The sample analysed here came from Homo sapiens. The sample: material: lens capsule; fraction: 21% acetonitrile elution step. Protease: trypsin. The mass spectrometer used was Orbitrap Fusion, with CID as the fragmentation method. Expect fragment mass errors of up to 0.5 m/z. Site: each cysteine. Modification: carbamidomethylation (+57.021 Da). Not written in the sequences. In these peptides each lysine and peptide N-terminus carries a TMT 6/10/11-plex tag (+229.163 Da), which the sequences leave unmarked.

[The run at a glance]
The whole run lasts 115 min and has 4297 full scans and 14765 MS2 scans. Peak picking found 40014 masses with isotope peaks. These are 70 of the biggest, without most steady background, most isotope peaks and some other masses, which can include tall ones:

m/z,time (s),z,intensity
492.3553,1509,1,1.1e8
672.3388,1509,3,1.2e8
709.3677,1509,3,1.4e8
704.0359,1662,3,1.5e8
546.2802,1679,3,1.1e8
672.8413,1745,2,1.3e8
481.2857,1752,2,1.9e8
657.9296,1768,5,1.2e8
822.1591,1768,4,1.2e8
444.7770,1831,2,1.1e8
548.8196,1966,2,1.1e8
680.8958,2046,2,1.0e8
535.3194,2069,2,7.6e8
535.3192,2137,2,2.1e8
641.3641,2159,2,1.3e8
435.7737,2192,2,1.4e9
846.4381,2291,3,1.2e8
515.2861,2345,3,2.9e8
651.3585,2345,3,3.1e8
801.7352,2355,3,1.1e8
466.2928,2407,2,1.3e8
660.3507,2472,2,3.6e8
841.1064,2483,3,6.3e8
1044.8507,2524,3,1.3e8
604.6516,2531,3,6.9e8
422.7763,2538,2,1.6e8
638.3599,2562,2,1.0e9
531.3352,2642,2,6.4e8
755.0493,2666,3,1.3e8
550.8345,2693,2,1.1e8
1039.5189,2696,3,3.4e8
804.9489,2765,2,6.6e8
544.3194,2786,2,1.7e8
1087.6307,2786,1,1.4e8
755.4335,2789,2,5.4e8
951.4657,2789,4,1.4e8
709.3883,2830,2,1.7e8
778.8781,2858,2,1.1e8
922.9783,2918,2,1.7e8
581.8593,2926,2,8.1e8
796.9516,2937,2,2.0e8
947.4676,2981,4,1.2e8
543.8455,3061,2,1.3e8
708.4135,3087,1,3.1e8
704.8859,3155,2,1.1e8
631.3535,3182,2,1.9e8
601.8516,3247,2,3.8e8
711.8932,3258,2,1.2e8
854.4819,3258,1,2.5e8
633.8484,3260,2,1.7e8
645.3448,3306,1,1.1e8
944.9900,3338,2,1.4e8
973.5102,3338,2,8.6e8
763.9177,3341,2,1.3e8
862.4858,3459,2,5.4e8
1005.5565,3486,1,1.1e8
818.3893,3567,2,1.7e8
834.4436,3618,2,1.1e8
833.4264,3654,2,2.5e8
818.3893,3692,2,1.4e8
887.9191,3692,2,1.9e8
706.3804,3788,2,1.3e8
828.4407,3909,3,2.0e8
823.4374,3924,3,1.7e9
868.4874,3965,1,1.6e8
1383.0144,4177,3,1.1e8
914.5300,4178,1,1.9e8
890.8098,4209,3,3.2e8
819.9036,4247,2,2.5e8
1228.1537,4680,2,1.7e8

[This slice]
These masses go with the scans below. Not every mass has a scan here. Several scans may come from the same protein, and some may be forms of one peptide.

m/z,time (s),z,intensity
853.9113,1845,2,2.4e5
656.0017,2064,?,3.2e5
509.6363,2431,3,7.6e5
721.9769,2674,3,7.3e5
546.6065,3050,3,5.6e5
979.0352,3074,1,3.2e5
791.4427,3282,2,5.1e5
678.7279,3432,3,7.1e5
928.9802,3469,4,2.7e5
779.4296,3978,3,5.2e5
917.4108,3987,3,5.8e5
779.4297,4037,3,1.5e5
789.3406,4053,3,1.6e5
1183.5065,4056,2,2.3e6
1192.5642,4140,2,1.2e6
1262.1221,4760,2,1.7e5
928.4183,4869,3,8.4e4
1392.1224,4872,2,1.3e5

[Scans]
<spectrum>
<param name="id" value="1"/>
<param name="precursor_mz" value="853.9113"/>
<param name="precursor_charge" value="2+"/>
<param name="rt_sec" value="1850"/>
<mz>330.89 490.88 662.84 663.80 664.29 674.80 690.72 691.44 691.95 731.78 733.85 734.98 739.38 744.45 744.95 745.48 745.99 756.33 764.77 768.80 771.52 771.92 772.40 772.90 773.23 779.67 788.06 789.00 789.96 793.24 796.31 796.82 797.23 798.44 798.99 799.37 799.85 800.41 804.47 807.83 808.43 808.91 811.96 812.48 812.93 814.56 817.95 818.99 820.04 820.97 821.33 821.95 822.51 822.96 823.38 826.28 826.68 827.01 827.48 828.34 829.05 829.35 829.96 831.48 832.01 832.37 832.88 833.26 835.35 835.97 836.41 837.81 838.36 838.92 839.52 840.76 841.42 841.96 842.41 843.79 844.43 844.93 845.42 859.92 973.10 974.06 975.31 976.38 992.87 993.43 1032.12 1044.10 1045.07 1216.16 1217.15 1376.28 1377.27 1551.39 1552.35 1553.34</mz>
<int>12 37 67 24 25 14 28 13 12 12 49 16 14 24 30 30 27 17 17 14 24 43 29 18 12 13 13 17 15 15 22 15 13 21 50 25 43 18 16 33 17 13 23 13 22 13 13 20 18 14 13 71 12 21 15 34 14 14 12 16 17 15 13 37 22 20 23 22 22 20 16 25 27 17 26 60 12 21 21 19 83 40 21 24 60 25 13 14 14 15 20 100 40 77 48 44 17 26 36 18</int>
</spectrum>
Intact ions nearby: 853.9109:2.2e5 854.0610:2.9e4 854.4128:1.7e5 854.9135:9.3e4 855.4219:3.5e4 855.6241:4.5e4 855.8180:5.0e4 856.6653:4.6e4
Best hit: TCPSGQIAPSCGSR
Match confidence: probable, 95%
Source protein: Fibrillin-1 (FBN1, P35555)
Peak annotations:
m/z 330.89: b1+
m/z 490.88: b2+
m/z 662.84: y6+
m/z 663.80: y6+ iso1
m/z 733.85: y7+
m/z 734.98: y7+ iso1
m/z 829.05: y8-H2O+
m/z 832.01: a6+
m/z 844.43: p-H2O++
m/z 859.92: b6+
m/z 973.10: b7+
m/z 974.06: b7+ iso1
m/z 1032.12: y10+
m/z 1044.10: b8+
m/z 1045.07: b8+ iso1
m/z 1216.16: y12+
m/z 1217.15: y12+ iso1
m/z 1376.28: y13+
m/z 1377.27: y13+ iso1

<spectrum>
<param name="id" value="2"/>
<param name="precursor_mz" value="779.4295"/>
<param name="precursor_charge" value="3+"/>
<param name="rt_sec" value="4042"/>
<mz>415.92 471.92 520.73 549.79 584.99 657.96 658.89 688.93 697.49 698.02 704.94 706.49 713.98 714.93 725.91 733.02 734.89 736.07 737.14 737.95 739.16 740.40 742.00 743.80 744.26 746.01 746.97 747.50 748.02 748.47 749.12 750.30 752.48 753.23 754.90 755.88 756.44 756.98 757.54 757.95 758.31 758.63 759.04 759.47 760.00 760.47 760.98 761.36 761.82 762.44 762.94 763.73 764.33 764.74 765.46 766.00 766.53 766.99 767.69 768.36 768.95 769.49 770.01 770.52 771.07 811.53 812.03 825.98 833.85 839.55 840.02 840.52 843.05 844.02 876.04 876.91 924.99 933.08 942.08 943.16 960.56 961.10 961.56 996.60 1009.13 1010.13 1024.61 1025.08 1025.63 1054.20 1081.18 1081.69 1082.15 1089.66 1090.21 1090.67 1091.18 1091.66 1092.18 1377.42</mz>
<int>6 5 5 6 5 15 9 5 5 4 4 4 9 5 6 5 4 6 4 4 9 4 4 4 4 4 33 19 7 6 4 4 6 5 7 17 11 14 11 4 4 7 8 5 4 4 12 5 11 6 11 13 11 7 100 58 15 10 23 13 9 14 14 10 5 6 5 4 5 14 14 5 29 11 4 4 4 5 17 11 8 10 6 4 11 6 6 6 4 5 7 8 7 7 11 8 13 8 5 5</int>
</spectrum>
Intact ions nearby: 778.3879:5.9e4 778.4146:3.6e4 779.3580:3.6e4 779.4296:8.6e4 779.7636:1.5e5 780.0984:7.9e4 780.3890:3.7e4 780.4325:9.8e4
Best hit: NQLEEVPSALPRN(+0.98)LEQLR
Match confidence: favoured, 65%
Also possible: N(+0.98)QLEEVPSALPRNLEQLR - outside chance, 15%; NQLEEVPSALPRNLEQ(+0.98)LR - outside chance, 5%
Source protein: Prolargin (PRELP, P51888)
Peak annotations, taking the likeliest candidate:
m/z 415.92: y3+
m/z 471.92: b2+
m/z 584.99: b3+
m/z 657.96: y5+
m/z 713.98: b4+
m/z 714.93: b4+ iso1
m/z 746.97: y13++
m/z 840.02: b13++
m/z 843.05: b5+
m/z 844.02: b5+ iso1
m/z 942.08: b6+
m/z 943.16: b6+ iso1
m/z 961.10: b15++
m/z 1009.13: y8-NH3+
m/z 1010.13: y8-NH3+ iso1
m/z 1081.69: b17++

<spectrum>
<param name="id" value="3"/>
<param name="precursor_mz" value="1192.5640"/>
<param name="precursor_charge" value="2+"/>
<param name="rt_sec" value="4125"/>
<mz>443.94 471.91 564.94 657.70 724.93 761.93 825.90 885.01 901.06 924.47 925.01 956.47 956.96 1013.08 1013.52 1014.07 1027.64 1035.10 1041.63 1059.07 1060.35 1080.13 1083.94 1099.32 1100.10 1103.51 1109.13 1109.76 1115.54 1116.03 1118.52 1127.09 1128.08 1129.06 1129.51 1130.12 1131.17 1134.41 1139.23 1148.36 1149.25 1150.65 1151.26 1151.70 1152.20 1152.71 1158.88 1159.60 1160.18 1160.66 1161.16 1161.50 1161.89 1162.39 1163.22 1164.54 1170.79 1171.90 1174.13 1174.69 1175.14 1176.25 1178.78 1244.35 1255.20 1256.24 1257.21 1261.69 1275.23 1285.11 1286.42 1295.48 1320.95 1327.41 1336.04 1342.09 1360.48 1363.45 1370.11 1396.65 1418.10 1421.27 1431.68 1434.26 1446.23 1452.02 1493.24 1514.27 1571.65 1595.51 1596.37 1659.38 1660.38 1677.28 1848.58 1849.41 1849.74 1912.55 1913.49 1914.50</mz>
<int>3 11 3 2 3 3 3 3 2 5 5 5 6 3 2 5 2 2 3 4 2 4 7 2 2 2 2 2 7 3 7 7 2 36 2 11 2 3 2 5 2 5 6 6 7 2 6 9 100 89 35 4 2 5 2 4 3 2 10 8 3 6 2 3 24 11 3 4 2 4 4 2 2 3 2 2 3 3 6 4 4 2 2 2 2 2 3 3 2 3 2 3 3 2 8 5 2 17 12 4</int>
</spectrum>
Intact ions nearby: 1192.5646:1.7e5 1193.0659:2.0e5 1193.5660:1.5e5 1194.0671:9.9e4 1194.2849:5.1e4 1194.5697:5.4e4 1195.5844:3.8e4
Best hit: unassigned

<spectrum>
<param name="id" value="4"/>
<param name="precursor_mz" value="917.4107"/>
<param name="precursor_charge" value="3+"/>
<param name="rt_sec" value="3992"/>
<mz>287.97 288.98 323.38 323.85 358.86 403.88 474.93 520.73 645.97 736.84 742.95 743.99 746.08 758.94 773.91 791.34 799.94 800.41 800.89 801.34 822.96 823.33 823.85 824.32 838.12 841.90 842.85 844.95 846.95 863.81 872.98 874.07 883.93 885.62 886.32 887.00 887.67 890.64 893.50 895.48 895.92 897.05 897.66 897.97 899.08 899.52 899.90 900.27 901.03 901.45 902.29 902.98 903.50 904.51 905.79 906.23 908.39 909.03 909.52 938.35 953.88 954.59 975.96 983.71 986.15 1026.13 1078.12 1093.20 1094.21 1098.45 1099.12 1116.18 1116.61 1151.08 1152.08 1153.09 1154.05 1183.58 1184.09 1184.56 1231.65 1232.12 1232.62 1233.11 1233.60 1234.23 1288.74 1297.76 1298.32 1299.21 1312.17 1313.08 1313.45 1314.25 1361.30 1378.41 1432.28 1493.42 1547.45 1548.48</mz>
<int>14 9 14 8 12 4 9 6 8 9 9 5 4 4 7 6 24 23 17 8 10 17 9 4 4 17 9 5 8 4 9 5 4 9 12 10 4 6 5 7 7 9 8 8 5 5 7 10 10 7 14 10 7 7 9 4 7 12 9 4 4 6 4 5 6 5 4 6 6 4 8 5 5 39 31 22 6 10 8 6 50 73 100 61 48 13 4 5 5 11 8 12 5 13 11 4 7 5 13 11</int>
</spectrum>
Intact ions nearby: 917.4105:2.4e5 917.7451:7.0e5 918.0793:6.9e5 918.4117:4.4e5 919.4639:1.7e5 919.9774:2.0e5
Best hit: ECYCPPDFPSALYCDSRN(+0.98)LR
Match confidence: uncertain, 55%
Also possible: anything else - uncertain, 45%
Source protein: Prolargin (PRELP, P51888), if the peptide is right
Peak annotations:
m/z 287.97: y2+
m/z 323.38: y5++
m/z 358.86: b1+
m/z 645.97: y5+
m/z 799.94: y13++
m/z 841.90: b4+
m/z 842.85: b4+ iso1
m/z 954.59: y16++
m/z 1116.18: y18++
m/z 1151.08: b7+
m/z 1152.08: b7+ iso1
m/z 1232.12: b18++
m/z 1298.32: b8+

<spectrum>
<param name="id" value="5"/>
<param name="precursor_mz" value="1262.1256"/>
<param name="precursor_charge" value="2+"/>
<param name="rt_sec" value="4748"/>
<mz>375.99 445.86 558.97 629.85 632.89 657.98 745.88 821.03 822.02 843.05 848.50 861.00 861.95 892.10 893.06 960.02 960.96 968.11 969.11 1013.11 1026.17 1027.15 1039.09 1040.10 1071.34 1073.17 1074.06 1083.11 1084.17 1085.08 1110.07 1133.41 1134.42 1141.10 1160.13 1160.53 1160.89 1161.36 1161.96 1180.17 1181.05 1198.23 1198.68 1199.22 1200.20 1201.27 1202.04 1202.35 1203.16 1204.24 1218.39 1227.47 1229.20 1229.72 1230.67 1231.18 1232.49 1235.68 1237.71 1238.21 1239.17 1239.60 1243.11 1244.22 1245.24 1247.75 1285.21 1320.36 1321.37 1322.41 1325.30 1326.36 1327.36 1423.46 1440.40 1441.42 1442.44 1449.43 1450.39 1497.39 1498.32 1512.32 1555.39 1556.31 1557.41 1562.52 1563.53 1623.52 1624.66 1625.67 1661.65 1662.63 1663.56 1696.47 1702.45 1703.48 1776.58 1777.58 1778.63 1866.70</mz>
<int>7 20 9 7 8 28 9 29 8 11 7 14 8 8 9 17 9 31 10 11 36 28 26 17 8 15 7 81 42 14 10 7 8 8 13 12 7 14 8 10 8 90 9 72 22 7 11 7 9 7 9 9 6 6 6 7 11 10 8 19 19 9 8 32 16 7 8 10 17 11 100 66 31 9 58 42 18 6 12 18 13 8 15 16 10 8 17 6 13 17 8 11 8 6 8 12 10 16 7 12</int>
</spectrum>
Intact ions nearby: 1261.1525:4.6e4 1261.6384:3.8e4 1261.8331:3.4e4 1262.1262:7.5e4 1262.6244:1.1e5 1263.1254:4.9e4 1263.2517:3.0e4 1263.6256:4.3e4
Best hit: TDLVYFDN(+0.98)SPDYCVLDK
Match confidence: secure, 98%
Source protein: Protein Wnt-2b (WNT2B, Q93097)
Peak annotations:
m/z 375.99: y1+
m/z 445.86: b2+
m/z 558.97: b3+
m/z 657.98: b4+
m/z 821.03: b5+
m/z 822.02: b5+ iso1
m/z 968.11: b6+
m/z 969.11: b6+ iso1
m/z 1026.17: y6+
m/z 1027.15: y6+ iso1
m/z 1039.09: y15++
m/z 1083.11: b7+
m/z 1084.17: b7+ iso1
m/z 1141.10: y7+
m/z 1180.17: b8-H2O+
m/z 1181.05: b8-H2O+ iso1
m/z 1198.23: b8+
m/z 1238.21: y8+
m/z 1239.17: y8+ iso1
m/z 1285.21: b9+
m/z 1325.30: y9+
m/z 1326.36: y9+ iso1
m/z 1440.40: y10+
m/z 1441.42: y10+ iso1
m/z 1497.39: b11+
m/z 1498.32: b11+ iso1
m/z 1555.39: y11+
m/z 1556.31: y11+ iso1
m/z 1702.45: y12+

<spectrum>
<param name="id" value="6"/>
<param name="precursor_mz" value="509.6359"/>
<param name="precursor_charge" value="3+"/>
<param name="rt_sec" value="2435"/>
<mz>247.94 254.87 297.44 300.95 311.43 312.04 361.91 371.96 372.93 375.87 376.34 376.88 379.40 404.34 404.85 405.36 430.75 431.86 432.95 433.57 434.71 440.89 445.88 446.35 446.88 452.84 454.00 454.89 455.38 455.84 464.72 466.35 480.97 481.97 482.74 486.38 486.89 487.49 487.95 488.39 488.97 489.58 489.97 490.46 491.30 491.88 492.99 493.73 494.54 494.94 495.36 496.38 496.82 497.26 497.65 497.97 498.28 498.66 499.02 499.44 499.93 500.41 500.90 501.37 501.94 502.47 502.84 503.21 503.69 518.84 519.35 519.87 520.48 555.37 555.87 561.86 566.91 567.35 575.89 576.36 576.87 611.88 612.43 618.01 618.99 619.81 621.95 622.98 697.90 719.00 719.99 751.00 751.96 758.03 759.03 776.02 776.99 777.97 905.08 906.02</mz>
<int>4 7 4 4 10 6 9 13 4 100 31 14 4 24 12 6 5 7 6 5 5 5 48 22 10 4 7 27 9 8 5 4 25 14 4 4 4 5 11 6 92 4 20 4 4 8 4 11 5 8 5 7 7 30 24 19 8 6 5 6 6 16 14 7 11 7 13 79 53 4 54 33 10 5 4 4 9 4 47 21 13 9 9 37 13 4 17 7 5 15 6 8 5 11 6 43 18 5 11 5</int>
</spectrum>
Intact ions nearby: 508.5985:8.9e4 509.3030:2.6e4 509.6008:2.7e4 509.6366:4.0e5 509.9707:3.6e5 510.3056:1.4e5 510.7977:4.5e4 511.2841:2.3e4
Best hit: AAHLEGTELK
Match confidence: secure, 99%
Source protein: Cell migration-inducing and hyaluronan-binding protein (CEMIP, Q8WUJ3)
Peak annotations:
m/z 300.95: b1+
m/z 311.43: b4++
m/z 371.96: b2+
m/z 372.93: b2+ iso1
m/z 376.34: b5++
m/z 404.34: b6++
m/z 445.88: b7-H2O++
m/z 454.89: b7++
m/z 480.97: a3+
m/z 488.97: y2+
m/z 503.21: p-H2O+++
m/z 519.35: b8++
m/z 575.89: b9++
m/z 618.01: y3+
m/z 618.99: y3+ iso1
m/z 621.95: b4+
m/z 622.98: b4+ iso1
m/z 719.00: y4+
m/z 719.99: y4+ iso1
m/z 751.00: b5+
m/z 776.02: y5+
m/z 776.99: y5+ iso1
m/z 905.08: y6+
m/z 906.02: y6+ iso1

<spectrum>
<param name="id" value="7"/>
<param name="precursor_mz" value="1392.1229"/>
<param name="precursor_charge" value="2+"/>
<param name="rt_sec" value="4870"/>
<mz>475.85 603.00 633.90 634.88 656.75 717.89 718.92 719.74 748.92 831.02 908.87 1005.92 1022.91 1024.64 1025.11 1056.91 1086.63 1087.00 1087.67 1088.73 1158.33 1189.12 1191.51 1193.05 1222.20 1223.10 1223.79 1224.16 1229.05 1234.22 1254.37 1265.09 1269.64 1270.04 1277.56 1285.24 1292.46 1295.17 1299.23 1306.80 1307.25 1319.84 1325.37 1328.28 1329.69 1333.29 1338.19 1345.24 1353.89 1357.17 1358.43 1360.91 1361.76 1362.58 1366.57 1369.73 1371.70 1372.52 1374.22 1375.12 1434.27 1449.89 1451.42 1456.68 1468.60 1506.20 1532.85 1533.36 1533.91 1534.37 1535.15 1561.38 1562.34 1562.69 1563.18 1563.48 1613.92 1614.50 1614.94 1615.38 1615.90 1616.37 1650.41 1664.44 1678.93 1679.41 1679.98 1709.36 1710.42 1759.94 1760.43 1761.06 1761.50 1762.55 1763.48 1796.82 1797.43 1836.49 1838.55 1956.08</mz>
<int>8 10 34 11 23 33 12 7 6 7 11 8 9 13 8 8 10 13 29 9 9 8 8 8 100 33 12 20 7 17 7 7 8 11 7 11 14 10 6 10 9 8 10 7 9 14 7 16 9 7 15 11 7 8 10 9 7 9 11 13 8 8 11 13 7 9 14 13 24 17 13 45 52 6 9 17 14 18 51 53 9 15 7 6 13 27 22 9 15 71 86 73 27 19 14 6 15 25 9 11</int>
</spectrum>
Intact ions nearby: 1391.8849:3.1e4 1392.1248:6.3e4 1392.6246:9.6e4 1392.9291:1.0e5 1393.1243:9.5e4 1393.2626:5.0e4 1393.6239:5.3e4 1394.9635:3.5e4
Best hit: NCVDINECVLN(+0.98)SLLCDNGQCR
Match confidence: probable, 90%
Also possible: NCVDINECVLNSLLCDN(+0.98)GQCR - outside chance, 5%
Source protein: Fibrillin-1 (FBN1, P35555)
Peak annotations, taking the likeliest candidate:
m/z 475.85: a2+
m/z 603.00: b3+
m/z 633.90: y5+
m/z 634.88: y5+ iso1
m/z 717.89: b4+
m/z 718.92: b4+ iso1
m/z 748.92: y6+
m/z 831.02: b5+
m/z 1222.20: y10+
m/z 1223.10: y10+ iso1
m/z 1234.22: b8+
m/z 1333.29: b9+
m/z 1561.38: b11+
m/z 1562.34: b11+ iso1
m/z 1709.36: y14+
m/z 1838.55: y15+

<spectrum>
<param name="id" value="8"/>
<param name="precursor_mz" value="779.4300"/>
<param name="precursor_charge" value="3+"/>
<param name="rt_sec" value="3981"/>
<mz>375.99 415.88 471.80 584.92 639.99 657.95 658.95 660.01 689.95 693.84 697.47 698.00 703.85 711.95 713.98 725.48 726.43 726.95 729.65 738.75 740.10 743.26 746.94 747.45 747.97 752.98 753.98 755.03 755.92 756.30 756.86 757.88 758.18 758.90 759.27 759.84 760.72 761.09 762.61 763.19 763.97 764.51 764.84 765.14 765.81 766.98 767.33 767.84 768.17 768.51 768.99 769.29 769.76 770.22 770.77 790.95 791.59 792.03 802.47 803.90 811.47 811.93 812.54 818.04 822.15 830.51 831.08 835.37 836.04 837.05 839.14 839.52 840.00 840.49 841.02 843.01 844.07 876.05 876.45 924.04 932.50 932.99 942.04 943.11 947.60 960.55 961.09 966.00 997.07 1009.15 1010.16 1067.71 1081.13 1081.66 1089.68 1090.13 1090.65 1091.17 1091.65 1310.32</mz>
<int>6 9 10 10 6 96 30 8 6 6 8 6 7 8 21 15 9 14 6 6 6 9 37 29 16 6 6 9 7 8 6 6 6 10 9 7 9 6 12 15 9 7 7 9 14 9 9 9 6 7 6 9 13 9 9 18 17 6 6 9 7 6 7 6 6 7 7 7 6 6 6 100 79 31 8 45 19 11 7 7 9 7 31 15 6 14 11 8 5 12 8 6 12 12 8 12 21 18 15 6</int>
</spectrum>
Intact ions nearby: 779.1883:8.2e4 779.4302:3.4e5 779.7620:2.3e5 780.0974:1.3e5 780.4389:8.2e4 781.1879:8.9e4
Best hit: NQLEEVPSALPRN(+0.98)LEQLR
Match confidence: probable, 85%
Also possible: NQLEEVPSALPRNLEQ(+0.98)LR - outside chance, 10%
Source protein: Prolargin (PRELP, P51888)
Peak annotations, taking the likeliest candidate:
m/z 415.88: y3+
m/z 471.80: b2+
m/z 584.92: b3+
m/z 657.95: y5+
m/z 658.95: y5+ iso1
m/z 697.47: y12++
m/z 713.98: b4+
m/z 746.94: y13++
m/z 755.03: y6-H2O+
m/z 839.52: b13++
m/z 843.01: b5+
m/z 844.07: b5+ iso1
m/z 876.05: y15++
m/z 942.04: b6+
m/z 943.11: b6+ iso1
m/z 960.55: b15++
m/z 1009.15: y8-NH3+
m/z 1010.16: y8-NH3+ iso1
m/z 1081.66: b17++
m/z 1310.32: b10+

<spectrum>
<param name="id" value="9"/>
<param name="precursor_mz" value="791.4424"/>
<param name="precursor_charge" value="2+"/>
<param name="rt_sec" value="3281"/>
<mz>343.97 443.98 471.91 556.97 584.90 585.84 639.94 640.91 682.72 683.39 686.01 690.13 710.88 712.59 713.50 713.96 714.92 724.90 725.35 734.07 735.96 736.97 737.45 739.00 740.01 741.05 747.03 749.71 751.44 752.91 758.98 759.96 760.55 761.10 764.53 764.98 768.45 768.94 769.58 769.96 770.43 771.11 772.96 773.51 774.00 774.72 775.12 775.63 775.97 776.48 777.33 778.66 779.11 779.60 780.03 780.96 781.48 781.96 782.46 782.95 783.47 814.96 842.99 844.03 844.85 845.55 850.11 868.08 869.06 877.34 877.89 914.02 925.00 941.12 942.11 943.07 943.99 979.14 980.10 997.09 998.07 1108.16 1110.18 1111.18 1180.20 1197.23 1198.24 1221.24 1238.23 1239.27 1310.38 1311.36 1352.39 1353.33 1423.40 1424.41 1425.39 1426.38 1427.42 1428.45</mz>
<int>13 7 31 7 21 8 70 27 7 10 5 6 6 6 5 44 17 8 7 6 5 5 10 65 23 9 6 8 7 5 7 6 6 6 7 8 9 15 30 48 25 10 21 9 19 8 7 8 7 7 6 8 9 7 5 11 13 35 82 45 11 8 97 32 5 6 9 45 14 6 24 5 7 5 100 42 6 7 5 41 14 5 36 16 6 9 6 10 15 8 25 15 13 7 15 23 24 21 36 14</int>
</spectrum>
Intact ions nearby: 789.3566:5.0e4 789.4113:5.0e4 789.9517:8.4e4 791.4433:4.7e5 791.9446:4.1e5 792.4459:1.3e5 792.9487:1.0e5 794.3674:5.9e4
Compared with scan 8, this peptide measures about 754.40 Da lighter. The peaks in common include that scan's b2+, b3+, b4+, b5+, b6+ and b10+.
Best hit: NQLEEVPSALPR
Match confidence: secure, 98%
Source protein: Prolargin (PRELP, P51888)
Peak annotations:
m/z 443.98: a2+
m/z 471.91: b2+
m/z 556.97: a3+
m/z 584.90: b3+
m/z 585.84: b3+ iso1
m/z 639.94: y6+
m/z 640.91: y6+ iso1
m/z 686.01: a4+
m/z 713.96: b4+
m/z 714.92: b4+ iso1
m/z 739.00: y7+
m/z 740.01: y7+ iso1
m/z 782.46: p-H2O++
m/z 814.96: a5+
m/z 842.99: b5+
m/z 844.03: b5+ iso1
m/z 850.11: y8-H2O+
m/z 868.08: y8+
m/z 869.06: y8+ iso1
m/z 925.00: b6-NH3+
m/z 942.11: b6+
m/z 943.07: b6+ iso1
m/z 979.14: y9-H2O+
m/z 997.09: y9+
m/z 998.07: y9+ iso1
m/z 1108.16: b8-H2O+
m/z 1110.18: y10+
m/z 1111.18: y10+ iso1
m/z 1180.20: b9-NH3+
m/z 1197.23: b9+
m/z 1198.24: b9+ iso1
m/z 1221.24: y11-NH3+
m/z 1238.23: y11+
m/z 1239.27: y11+ iso1
m/z 1310.38: b10+
m/z 1311.36: b10+ iso1

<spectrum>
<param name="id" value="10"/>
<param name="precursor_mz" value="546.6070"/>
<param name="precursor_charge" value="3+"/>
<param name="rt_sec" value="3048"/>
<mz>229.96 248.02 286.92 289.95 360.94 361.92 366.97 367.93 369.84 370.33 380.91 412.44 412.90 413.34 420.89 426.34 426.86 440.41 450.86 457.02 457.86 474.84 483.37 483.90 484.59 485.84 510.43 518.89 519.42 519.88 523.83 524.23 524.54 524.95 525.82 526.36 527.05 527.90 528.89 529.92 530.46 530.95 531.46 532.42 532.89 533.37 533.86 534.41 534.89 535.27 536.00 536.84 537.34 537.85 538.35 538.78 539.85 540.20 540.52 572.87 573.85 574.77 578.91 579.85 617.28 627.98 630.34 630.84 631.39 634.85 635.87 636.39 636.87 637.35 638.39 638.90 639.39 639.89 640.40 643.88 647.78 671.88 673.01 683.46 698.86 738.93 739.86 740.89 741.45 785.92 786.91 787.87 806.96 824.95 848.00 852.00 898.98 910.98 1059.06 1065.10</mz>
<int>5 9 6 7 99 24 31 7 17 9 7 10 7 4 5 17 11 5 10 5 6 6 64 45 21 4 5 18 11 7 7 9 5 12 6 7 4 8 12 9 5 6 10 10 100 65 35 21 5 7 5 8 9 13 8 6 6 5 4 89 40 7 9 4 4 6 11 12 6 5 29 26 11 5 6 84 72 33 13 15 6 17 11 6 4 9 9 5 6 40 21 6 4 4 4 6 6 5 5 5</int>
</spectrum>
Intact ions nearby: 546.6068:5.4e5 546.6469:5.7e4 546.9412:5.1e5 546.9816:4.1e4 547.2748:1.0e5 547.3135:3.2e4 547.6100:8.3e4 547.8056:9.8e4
Best hit: HPDCINVPDWR
Match confidence: probable, 95%
Source protein: Cell migration-inducing and hyaluronan-binding protein (CEMIP, Q8WUJ3)
Peak annotations:
m/z 360.94: y2+
m/z 361.92: y2+ iso1
m/z 366.97: b1+
m/z 367.93: b1+ iso1
m/z 369.84: b4++
m/z 426.34: b5++
m/z 457.86: y3-H2O+
m/z 483.37: b6++
m/z 532.89: b7++
m/z 572.87: y4+
m/z 573.85: y4+ iso1
m/z 578.91: b3+
m/z 579.85: b3+ iso1
m/z 635.87: y10++
m/z 638.90: b9++
m/z 671.88: y5+
m/z 738.93: b4+
m/z 785.92: y6+
m/z 786.91: y6+ iso1
m/z 852.00: b5+
m/z 1059.06: y8+
m/z 1065.10: b7+

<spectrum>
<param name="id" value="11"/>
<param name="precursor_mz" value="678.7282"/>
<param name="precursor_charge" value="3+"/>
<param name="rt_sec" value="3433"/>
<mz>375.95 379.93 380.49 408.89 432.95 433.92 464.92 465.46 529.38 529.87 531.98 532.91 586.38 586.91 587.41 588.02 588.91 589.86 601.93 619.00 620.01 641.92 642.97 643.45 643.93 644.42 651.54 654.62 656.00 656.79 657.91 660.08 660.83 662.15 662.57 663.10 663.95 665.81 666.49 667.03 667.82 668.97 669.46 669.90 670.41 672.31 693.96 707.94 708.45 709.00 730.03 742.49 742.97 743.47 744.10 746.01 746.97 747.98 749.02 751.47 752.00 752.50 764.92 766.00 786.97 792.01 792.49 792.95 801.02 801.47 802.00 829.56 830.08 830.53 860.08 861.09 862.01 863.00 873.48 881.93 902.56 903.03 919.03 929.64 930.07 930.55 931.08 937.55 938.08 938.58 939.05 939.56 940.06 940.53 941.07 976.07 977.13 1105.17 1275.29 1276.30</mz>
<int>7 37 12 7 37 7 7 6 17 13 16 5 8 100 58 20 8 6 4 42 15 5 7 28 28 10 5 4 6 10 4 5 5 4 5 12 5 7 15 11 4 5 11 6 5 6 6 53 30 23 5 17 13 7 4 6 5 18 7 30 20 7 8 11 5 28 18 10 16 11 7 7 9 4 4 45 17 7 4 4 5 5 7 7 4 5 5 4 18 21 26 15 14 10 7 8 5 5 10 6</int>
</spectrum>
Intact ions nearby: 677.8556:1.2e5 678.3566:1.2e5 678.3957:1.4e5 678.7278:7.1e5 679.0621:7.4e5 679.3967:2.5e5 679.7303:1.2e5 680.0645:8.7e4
Best hit: GKDAVEDLESVGK
Match confidence: secure, 99%
Source protein: Dermcidin (DCD, P81605), a common contaminant
Peak annotations:
m/z 375.95: y1+
m/z 379.93: b3++
m/z 432.95: y2+
m/z 433.92: y2+ iso1
m/z 529.38: b6++
m/z 531.98: y3+
m/z 532.91: y3+ iso1
m/z 586.91: b7++
m/z 619.00: y4+
m/z 620.01: y4+ iso1
m/z 643.45: b8++
m/z 707.94: b9++
m/z 747.98: y5+
m/z 749.02: y5+ iso1
m/z 751.47: b10++
m/z 801.02: b11++
m/z 830.08: b4+ or b12++
m/z 861.09: y6+
m/z 862.01: y6+ iso1
m/z 976.07: y7+
m/z 977.13: y7+ iso1
m/z 1105.17: y8+
m/z 1275.29: y10+
m/z 1276.30: y10+ iso1

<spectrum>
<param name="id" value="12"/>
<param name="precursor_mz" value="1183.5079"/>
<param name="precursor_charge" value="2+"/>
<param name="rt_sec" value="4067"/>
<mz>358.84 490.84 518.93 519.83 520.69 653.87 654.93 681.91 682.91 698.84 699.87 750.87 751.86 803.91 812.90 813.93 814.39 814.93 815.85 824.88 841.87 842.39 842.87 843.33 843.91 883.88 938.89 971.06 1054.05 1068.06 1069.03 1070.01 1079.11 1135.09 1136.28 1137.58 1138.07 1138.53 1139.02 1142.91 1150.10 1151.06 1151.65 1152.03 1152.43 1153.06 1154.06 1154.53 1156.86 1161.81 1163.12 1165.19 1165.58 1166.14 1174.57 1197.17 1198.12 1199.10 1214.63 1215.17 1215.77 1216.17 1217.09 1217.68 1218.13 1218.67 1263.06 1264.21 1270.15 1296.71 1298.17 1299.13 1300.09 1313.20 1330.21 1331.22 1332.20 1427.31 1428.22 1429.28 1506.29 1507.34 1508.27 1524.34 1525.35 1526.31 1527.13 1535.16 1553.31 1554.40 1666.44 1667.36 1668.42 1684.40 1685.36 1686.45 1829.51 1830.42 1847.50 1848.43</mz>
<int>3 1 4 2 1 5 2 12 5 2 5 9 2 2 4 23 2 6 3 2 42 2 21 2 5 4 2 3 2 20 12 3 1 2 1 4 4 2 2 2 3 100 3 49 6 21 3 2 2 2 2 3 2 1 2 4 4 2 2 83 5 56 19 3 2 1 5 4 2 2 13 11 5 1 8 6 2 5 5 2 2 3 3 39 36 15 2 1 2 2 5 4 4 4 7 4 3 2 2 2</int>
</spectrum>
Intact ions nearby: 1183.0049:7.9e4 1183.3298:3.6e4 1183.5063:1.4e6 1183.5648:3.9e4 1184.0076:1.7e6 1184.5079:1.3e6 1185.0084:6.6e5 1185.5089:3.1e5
Best hit: ECYCPPDFPSALYCDSR
Match confidence: secure, 99%
Source protein: Prolargin (PRELP, P51888)
Peak annotations:
m/z 518.93: b2+
m/z 653.87: a3+
m/z 681.91: b3+ or y5-H2O+
m/z 699.87: y5+
m/z 812.90: y6+
m/z 813.93: a4+
m/z 841.87: b4+
m/z 971.06: y8+
m/z 1068.06: y9+
m/z 1069.03: y9+ iso1
m/z 1151.06: b7+
m/z 1197.17: y10-H2O+
m/z 1215.17: y10+
m/z 1298.17: b8+
m/z 1299.13: b8+ iso1
m/z 1330.21: y11+
m/z 1331.22: y11+ iso1
m/z 1427.31: y12+
m/z 1428.22: y12+ iso1
m/z 1507.34: y13-NH3+
m/z 1508.27: y13-NH3+ iso1
m/z 1524.34: y13+
m/z 1525.35: y13+ iso1
m/z 1553.31: b11+
m/z 1554.40: b11+ iso1
m/z 1684.40: y14+
m/z 1847.50: y15+
m/z 1848.43: y15+ iso1

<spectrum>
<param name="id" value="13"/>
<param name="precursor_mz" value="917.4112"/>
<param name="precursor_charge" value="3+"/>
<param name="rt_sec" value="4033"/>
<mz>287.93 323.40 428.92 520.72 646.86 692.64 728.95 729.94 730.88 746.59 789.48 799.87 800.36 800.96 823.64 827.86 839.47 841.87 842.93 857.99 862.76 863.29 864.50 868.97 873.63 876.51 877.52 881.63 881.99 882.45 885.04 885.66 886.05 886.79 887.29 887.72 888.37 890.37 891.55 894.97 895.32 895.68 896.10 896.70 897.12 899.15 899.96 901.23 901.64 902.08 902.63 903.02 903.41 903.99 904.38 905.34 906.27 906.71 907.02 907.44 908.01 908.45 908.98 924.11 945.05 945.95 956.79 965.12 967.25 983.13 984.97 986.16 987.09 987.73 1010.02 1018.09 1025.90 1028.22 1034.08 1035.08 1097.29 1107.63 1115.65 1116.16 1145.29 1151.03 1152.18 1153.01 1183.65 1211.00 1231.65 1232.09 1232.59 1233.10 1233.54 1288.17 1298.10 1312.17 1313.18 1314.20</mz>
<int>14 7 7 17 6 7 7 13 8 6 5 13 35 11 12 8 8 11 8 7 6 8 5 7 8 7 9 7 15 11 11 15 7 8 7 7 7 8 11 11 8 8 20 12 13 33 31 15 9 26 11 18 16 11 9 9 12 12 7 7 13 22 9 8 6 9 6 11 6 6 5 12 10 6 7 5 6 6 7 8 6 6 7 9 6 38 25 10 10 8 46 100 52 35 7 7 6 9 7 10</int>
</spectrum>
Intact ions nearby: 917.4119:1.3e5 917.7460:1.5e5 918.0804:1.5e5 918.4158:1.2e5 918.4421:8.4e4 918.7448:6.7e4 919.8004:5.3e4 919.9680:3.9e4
Best hit: ECYCPPDFPSALYCDSRN(+0.98)LR
Match confidence: secure, 98%
Source protein: Prolargin (PRELP, P51888)
Peak annotations:
m/z 800.36: y13++
m/z 857.99: y14++
m/z 903.41: y7-H2O+
m/z 906.27: y15++ or b13-H2O++
m/z 1035.08: y17++
m/z 1232.09: b18++

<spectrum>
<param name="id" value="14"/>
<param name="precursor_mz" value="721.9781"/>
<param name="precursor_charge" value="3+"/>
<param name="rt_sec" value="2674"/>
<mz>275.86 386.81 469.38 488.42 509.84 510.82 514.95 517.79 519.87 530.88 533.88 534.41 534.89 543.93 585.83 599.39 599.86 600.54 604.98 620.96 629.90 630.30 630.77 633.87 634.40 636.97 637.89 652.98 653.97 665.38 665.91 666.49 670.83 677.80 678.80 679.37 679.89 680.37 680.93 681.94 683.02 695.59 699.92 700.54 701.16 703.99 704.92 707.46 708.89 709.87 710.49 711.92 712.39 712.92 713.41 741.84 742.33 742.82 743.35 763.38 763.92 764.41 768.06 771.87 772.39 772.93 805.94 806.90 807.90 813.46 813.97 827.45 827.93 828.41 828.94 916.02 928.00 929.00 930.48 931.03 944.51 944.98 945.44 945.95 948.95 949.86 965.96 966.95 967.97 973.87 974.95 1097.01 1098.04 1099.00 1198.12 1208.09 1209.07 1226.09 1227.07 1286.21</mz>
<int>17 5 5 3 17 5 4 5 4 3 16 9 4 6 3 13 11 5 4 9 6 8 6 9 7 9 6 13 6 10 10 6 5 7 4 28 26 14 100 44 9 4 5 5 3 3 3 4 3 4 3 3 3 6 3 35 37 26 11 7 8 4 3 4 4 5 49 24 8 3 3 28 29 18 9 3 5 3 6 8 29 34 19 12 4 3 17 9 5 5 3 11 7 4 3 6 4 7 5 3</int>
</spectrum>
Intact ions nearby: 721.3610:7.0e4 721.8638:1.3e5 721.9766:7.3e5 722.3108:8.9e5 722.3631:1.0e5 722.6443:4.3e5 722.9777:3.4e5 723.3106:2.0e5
Best hit: AWGHPCEMCPAQPHPC
Match confidence: secure, 99%
Source protein: Fibrillin-1 (FBN1, P35555)
Peak annotations:
m/z 275.86: y2+
m/z 509.84: y4+
m/z 510.82: y4+ iso1
m/z 533.88: b7++
m/z 543.93: b3+
m/z 599.39: b8++
m/z 620.96: y5-NH3+
m/z 652.98: a4+
m/z 679.37: b9++
m/z 680.93: b4+
m/z 681.94: b4+ iso1
m/z 708.89: y6+
m/z 742.33: y12++
m/z 805.94: y7+
m/z 806.90: y7+ iso1
m/z 827.93: b12++
m/z 944.98: b14++
m/z 965.96: y8+
m/z 966.95: y8+ iso1
m/z 1097.01: y9+
m/z 1098.04: y9+ iso1
m/z 1198.12: b8+
m/z 1226.09: y10+
m/z 1227.07: y10+ iso1

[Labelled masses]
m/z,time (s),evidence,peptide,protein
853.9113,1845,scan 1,TCPSGQIAPSCGSR,FBN1
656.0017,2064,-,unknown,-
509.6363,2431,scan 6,AAHLEGTELK,CEMIP
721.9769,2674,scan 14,AWGHPCEMCPAQPHPC,FBN1
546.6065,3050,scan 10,HPDCINVPDWR,CEMIP
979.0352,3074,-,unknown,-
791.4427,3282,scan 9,NQLEEVPSALPR,PRELP
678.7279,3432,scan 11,GKDAVEDLESVGK,"DCD, a contaminant"
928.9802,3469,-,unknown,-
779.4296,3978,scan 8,NQLEEVPSALPRN(+0.98)LEQLR (site uncertain),PRELP
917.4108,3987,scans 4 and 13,ECYCPPDFPSALYCDSRN(+0.98)LR,PRELP
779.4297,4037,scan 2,NQLEEVPSALPRN(+0.98)LEQLR (site uncertain),PRELP
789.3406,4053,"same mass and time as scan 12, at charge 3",ECYCPPDFPSALYCDSR,PRELP
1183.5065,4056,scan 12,ECYCPPDFPSALYCDSR,PRELP
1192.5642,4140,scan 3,unknown,-
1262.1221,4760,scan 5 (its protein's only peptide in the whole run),TDLVYFDN(+0.98)SPDYCVLDK,WNT2B (rests on one peptide)
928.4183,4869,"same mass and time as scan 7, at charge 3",NCVDINECVLN(+0.98)SLLCDNGQCR (site uncertain),FBN1
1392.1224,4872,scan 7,NCVDINECVLN(+0.98)SLLCDNGQCR (site uncertain),FBN1

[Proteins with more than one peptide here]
- Scans 1, 7 and 14: 3 peptides of Fibrillin-1 (FBN1, P35555). These scans cover residues 101-114, 216-231 and 762-782 of its 2871 residues.
- Scans 2, 8, 9, 12 and 13: 4 peptides of Prolargin (PRELP, P51888). These scans cover residues 76-95 and 160-177 of its 382 residues. Scan 4 may belong here too.
- Scans 6 and 10: 2 peptides of Cell migration-inducing and hyaluronan-binding protein (CEMIP, Q8WUJ3). These scans cover residues 536-545 and 983-993 of its 1361 residues.